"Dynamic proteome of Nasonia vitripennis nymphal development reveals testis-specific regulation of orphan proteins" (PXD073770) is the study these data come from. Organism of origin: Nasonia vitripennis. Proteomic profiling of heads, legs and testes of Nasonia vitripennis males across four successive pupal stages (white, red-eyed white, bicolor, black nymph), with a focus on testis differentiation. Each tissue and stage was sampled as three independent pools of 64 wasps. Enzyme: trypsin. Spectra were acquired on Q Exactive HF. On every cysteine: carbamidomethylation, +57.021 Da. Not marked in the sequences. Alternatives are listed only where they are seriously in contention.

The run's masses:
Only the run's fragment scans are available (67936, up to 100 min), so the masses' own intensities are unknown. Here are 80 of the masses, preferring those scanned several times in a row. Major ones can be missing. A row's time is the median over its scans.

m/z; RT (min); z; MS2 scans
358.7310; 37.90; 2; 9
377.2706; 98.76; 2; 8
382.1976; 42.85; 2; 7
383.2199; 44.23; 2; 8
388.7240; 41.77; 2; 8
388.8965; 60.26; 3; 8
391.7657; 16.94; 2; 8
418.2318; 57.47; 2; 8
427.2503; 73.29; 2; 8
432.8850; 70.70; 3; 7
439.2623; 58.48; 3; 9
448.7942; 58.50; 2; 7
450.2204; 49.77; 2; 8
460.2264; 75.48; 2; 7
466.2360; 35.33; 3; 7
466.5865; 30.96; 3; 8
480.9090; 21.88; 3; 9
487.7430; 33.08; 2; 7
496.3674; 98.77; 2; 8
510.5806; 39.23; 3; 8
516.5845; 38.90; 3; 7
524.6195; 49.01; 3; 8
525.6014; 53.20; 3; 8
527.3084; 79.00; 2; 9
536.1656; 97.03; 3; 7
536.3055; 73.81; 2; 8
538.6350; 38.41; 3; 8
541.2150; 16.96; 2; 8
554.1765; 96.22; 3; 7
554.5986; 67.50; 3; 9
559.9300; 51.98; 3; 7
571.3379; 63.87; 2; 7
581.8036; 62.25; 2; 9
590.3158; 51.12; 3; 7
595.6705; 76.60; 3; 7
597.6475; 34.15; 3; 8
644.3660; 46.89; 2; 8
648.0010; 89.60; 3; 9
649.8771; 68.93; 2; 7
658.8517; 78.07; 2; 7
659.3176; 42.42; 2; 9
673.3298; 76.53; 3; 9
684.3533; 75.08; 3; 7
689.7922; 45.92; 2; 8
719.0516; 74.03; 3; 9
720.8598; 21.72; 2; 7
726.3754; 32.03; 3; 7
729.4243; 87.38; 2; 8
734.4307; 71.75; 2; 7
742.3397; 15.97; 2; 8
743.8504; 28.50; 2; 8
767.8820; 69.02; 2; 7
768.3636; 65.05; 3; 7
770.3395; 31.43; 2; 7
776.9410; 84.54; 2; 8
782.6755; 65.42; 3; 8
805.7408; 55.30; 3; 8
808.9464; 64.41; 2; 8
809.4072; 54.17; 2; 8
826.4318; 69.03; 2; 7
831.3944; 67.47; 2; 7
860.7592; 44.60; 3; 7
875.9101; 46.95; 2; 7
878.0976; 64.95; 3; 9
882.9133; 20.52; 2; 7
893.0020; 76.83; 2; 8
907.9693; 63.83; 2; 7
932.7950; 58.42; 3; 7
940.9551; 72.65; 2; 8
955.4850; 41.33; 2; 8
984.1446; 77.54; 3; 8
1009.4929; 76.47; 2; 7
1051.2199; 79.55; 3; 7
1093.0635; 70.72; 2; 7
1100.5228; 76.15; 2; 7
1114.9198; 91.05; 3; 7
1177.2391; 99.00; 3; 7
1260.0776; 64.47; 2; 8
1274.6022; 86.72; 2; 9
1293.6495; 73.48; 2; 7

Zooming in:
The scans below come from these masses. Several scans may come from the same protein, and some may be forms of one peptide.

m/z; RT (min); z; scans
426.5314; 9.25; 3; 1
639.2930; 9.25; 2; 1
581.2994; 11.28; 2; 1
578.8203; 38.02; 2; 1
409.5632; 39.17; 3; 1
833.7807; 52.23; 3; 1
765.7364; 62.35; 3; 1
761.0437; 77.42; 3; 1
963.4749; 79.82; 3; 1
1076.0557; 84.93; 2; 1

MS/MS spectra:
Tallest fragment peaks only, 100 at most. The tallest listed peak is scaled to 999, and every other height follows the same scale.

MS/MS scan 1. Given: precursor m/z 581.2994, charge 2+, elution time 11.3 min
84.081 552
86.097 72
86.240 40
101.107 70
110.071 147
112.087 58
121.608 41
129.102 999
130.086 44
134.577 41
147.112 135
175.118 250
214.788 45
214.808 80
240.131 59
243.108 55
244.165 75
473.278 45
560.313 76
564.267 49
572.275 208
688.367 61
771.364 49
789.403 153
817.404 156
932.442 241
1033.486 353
Peaks accounted for:
175.118	y1
473.278	y4
560.313	y5
688.367	y6
817.404	y7
932.442	y8
1033.486	y9
101.107	a1
84.081	imm. K-NH3
86.097	imm. L/I
112.087	imm. R-NH3
Peptide: KTDEQSALNR
Est. probability: 99%

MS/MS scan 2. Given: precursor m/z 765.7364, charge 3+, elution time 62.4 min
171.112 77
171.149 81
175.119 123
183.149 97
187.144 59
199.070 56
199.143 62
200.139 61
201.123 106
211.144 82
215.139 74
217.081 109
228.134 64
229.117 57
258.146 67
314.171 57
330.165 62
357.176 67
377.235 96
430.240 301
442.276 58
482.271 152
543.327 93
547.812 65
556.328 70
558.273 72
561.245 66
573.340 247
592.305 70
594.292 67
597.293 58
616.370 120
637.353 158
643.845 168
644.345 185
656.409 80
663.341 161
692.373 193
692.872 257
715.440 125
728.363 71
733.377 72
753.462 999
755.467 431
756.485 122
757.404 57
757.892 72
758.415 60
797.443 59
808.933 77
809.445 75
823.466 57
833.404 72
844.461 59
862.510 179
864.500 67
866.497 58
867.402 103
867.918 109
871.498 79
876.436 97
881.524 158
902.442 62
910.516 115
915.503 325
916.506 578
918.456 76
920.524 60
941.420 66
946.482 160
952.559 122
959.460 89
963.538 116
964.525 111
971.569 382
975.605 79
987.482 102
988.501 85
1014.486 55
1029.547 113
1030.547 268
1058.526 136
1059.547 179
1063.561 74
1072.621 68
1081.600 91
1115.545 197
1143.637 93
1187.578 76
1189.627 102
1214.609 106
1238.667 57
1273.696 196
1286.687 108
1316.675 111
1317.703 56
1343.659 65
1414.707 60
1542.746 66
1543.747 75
Peaks accounted for:
175.119	y1
430.240	y4
543.327	y5
656.409	y6
753.462	y7
377.235	y7^2
881.524	y8
952.559	y9
1081.600	y10
987.482	b9
1058.526	b10
1115.545	b11
558.273	b11^2
1214.609	b12
1343.659	b13
1414.707	b14
1542.746	b15
864.500	y8-NH3
228.134	internal-AGV
357.176	internal-AGVE
482.271	internal-VPER
1543.747	b15 iso1
Peptide: GVPERVDYAAGVEAQPLLPSAR
Est. probability: 90%
Apparently also in the isolation window: AVSELNPYVNPIGR, 2+, precursor 764.91. Ions: b2 171.112, b3 258.146, y4 442.276, y8 915.503, y9 1029.547

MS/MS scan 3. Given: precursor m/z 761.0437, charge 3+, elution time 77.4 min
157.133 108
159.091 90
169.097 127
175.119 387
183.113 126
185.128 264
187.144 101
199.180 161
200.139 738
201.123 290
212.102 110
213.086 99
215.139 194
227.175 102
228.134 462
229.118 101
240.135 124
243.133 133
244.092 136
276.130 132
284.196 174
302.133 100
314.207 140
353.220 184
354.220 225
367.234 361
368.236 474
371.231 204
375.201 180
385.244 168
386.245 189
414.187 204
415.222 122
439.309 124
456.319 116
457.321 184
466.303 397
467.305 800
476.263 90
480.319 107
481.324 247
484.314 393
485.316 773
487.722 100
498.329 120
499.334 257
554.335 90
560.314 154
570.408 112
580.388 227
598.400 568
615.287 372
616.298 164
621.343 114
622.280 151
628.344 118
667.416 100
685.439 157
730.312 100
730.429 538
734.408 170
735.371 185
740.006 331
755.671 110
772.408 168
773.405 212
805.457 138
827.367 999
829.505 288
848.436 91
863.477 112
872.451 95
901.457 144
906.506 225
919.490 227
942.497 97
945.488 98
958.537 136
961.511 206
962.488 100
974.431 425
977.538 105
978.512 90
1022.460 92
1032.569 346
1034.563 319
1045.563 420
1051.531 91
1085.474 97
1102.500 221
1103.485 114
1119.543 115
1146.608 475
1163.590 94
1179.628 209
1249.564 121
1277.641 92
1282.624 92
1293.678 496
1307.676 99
Peaks accounted for:
175.119	y1
615.287	y5
730.312	y6
827.367	y7
414.187	y7^2
974.431	y8
487.722	y8^2
1102.500	y9
1249.564	y10
919.490	b9
1032.569	b10
1179.628	b11
1085.474	y9-NH3
Peptide: KPPPTPAETLFQFPDGYGYR
Est. probability: 90%
Apparently also in the isolation window: NIFTSEVGLSNLAR, 2+, precursor 760.91. Ions: b2 228.134, b3 375.201, y5 560.314, y10 1045.563, y11 1146.608, y12 1293.678

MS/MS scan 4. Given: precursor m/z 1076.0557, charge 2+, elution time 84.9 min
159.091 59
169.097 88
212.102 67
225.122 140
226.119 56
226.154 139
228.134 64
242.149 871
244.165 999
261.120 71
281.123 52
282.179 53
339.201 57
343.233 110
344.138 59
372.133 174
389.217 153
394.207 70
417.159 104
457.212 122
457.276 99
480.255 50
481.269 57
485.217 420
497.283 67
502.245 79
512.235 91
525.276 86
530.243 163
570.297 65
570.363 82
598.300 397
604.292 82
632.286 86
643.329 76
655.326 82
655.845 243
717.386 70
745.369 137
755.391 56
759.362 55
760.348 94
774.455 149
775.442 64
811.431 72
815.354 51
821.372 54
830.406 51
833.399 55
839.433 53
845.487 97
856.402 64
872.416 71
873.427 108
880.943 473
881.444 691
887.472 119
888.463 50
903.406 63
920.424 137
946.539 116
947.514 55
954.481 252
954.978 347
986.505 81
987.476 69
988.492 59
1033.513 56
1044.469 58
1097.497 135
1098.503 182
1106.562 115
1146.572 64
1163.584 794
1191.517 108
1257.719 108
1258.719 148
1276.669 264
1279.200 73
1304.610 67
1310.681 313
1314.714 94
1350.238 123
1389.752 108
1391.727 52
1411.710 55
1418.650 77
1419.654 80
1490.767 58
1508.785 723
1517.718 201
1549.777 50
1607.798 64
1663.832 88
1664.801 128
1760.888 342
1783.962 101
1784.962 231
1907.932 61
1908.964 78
Peaks accounted for:
887.472	y8
1310.681	y13
655.845	y13^2
1411.710	y14
1508.785	y15
811.431	y16^2
417.159	b4
530.243	b5
643.329	b6
1163.584	b12
570.297	y11-NH3^2
1490.767	y15-H2O
512.235	b5-H2O
502.245	a5
159.091	imm. W
Peptide: DSVDLLPTPGPATPWTAGLSR
Est. probability: 90%

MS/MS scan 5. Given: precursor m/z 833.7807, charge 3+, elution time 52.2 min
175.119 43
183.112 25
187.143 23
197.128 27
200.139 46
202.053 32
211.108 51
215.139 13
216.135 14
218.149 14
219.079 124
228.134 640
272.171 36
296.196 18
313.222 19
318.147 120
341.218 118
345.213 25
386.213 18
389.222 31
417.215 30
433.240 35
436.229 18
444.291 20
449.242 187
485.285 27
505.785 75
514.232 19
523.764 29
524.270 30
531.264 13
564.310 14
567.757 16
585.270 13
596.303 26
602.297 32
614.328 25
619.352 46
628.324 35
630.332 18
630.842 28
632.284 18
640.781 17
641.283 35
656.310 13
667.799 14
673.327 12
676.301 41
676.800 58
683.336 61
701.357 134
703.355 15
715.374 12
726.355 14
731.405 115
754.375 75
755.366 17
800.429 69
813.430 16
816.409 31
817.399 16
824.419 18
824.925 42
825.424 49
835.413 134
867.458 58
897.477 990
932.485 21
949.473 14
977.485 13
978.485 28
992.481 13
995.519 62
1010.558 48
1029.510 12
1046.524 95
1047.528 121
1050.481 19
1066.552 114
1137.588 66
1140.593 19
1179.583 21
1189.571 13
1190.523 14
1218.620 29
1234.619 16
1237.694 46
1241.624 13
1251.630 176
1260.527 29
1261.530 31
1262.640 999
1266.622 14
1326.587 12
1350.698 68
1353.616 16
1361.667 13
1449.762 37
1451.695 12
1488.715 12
Peaks accounted for: none
Peptide: no confident match

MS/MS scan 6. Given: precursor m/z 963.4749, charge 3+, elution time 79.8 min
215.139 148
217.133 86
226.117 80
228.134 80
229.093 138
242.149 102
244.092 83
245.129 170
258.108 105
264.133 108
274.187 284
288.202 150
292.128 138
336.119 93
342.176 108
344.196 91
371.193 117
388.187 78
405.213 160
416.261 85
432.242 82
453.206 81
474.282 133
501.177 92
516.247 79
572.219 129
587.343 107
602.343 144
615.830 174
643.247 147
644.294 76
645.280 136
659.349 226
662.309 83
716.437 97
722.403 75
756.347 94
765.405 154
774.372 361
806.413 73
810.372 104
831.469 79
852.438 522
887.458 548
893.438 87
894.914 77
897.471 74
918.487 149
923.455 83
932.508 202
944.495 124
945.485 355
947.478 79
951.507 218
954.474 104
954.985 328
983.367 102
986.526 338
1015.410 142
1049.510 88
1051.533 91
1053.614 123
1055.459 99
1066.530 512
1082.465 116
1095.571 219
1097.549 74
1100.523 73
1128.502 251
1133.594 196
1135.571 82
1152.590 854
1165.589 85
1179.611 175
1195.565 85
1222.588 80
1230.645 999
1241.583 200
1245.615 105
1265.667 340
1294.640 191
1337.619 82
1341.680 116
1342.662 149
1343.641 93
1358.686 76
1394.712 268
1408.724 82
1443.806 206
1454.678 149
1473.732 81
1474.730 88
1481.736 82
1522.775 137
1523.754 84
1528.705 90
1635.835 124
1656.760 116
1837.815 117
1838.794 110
Peaks accounted for:
288.202	y2
416.261	y4
659.349	y6
774.372	y7
887.458	y8
986.526	y9
1133.594	y10
1230.645	y11
615.830	y11^2
1473.732	y13
336.119	b3
1015.410	b8
1128.502	b9
1241.583	b10
1528.705	b13
1656.760	b14
1341.680	y12-NH3
756.347	b13-NH3^2
242.149	internal-GAI
258.108	internal-EGA
344.196	internal-PFV
371.193	internal-EGAI
1474.730	y13 iso1
Peptide: YGDVCKYEILTADQPFVIDNEGAIR selected as M+2
Est. probability: 99%

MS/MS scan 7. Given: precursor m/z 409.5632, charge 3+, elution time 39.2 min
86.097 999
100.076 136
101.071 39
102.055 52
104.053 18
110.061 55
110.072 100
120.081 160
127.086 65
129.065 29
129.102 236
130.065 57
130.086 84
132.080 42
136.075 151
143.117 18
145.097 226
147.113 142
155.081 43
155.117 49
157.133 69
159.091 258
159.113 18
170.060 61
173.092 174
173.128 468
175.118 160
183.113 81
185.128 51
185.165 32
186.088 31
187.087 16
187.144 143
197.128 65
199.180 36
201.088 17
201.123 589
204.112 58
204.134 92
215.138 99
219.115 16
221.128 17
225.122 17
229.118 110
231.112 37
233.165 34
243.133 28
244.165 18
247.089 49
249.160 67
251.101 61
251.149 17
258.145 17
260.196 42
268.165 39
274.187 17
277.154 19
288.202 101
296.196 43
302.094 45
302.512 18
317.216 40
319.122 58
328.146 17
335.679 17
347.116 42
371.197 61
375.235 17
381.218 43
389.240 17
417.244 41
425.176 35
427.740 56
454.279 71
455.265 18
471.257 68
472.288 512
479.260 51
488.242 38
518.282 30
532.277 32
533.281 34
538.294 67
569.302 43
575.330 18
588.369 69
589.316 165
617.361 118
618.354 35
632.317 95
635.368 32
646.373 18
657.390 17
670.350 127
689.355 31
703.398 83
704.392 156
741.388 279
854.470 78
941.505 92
Peaks accounted for:
147.113	y1
204.134	y2
317.216	y3
159.113	y3^2
454.279	y4
569.302	y5
670.350	y6
335.679	y6^2
741.388	y7
371.197	y7^2
854.470	y8
427.740	y8^2
941.505	y9
471.257	y9^2
173.092	b2
129.102	y1-H2O
130.086	y1-NH3
155.081	b2-H2O
268.165	b3-H2O
145.097	a2
425.176	internal-ATDH
86.097	imm. L/I
110.072	imm. H
Peptide: ATLSLATDHIGK
Est. probability: 99%

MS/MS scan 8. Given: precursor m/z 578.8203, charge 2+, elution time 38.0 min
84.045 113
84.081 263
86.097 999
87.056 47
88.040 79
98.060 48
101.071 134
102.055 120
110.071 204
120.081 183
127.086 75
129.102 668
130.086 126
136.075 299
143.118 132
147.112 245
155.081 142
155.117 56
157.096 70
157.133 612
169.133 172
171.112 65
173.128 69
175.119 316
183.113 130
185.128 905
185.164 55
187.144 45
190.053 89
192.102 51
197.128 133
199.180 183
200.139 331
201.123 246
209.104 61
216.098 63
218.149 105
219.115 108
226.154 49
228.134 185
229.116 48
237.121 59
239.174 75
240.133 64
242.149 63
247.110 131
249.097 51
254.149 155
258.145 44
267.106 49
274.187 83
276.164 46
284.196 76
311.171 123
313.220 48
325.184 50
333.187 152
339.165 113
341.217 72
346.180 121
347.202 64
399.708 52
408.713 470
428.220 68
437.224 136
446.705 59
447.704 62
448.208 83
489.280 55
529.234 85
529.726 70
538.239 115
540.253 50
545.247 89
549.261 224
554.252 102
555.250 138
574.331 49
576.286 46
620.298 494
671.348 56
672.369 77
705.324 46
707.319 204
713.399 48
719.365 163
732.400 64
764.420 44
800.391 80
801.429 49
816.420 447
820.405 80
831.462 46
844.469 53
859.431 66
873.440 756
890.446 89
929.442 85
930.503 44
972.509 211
Peaks accounted for:
175.119	y1
333.187	y3
549.261	y5
620.298	y6
719.365	y7
816.420	y8
408.713	y8^2
873.440	y9
437.224	y9^2
972.509	y10
185.128	b2
284.196	b3
341.217	b4
399.708	y8-H2O^2
428.220	y9-H2O^2
157.133	a2
313.220	a4
127.086	internal-GP-CO
129.102	internal-VG-CO
143.118	internal-VA-CO
155.081	internal-GP
157.096	internal-VG
169.133	internal-PV-CO
171.112	internal-VA
197.128	internal-PV
254.149	internal-VGP
325.184	internal-GPVA
86.097	imm. L/I
88.040	imm. D
Peptide: ALVGPVATDASR
Est. probability: 99%

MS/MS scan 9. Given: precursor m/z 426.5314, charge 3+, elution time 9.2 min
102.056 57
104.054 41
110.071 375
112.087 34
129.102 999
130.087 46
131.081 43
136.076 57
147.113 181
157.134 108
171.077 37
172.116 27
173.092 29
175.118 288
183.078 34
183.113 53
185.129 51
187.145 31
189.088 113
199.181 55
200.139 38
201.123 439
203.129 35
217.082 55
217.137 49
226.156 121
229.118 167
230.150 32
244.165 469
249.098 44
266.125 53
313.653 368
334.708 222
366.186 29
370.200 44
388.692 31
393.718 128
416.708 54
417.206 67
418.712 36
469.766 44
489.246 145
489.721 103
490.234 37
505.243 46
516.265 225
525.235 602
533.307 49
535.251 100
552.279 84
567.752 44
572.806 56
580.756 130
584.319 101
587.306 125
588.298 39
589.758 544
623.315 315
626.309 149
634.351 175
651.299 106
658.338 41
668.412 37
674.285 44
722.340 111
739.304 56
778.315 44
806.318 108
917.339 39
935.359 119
Peaks accounted for:
147.113	y1
244.165	y2
505.243	y4
388.692	y6^2
489.721	y8^2
525.235	y9^2
589.758	y10^2
229.118	b2
129.102	y1-H2O
130.087	y1-NH3
226.156	y2-H2O
580.756	y10-H2O^2
201.123	a2
102.056	imm. E
112.087	imm. R-NH3
Peptide: VEASDRDCTPK
Est. probability: 99%

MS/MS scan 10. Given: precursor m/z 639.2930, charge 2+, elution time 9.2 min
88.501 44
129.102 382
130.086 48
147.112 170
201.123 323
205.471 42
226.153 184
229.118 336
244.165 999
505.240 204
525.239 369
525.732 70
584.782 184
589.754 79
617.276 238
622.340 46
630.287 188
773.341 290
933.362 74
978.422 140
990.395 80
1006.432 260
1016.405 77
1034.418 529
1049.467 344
The same neutral mass as scan 9, in a different charge state and at about the same time. Shared peaks include scan 9's b2, y1, y2, y4, y9^2 and y10^2.
Peaks accounted for:
147.112	y1
244.165	y2
505.240	y4
978.422	y8
1049.467	y9
525.239	y9^2
589.754	y10^2
229.118	b2
773.341	b7
933.362	b8
1034.418	b9
129.102	y1-H2O
130.086	y1-NH3
226.153	y2-H2O
1016.405	b9-H2O
201.123	a2
630.287	prec-H2O^2
Peptide: VEASDRDCTPK
Est. probability: 99%

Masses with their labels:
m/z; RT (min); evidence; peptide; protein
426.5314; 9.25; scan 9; VEASDRDCTPK; Cadherin domain-containing protein (A0A7M7IVW8)
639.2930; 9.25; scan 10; VEASDRDCTPK; Cadherin domain-containing protein (A0A7M7IVW8)
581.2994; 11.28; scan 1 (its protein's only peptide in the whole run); KTDEQSALNR; Ragulator complex protein LAMTOR1 (A0A7M7J239) (rests on one peptide)
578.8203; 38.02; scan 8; ALVGPVATDASR; Semaphorin-1A (A0A7M7H8T8)
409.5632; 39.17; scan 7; ATLSLATDHIGK; Cadherin domain-containing protein (A0A7M7IVW8)
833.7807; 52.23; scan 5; unlabelled; -
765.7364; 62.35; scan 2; GVPERVDYAAGVEAQPLLPSAR; Cadherin domain-containing protein (A0A7M7IVW8)
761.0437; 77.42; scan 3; KPPPTPAETLFQFPDGYGYR; Semaphorin-1A (A0A7M7H8T8)
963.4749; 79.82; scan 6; YGDVCKYEILTADQPFVIDNEGAIR selected as M+2; Cadherin domain-containing protein (A0A7M7IVW8)
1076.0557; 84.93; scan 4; DSVDLLPTPGPATPWTAGLSR; Cadherin domain-containing protein (A0A7M7IVW8)

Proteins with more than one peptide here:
- Scans 2, 4, 6, 7, 9 and 10: 5 peptides of Cadherin domain-containing protein (100118623, A0A7M7IVW8). These scans cover residues 160-195, 241-262, 277-288 and 309-329 of its 942 residues.
- Scans 3 and 8: 2 peptides of Semaphorin-1A (A0A7M7H8T8). These scans cover residues 529-540 and 712-731 of its 769 residues.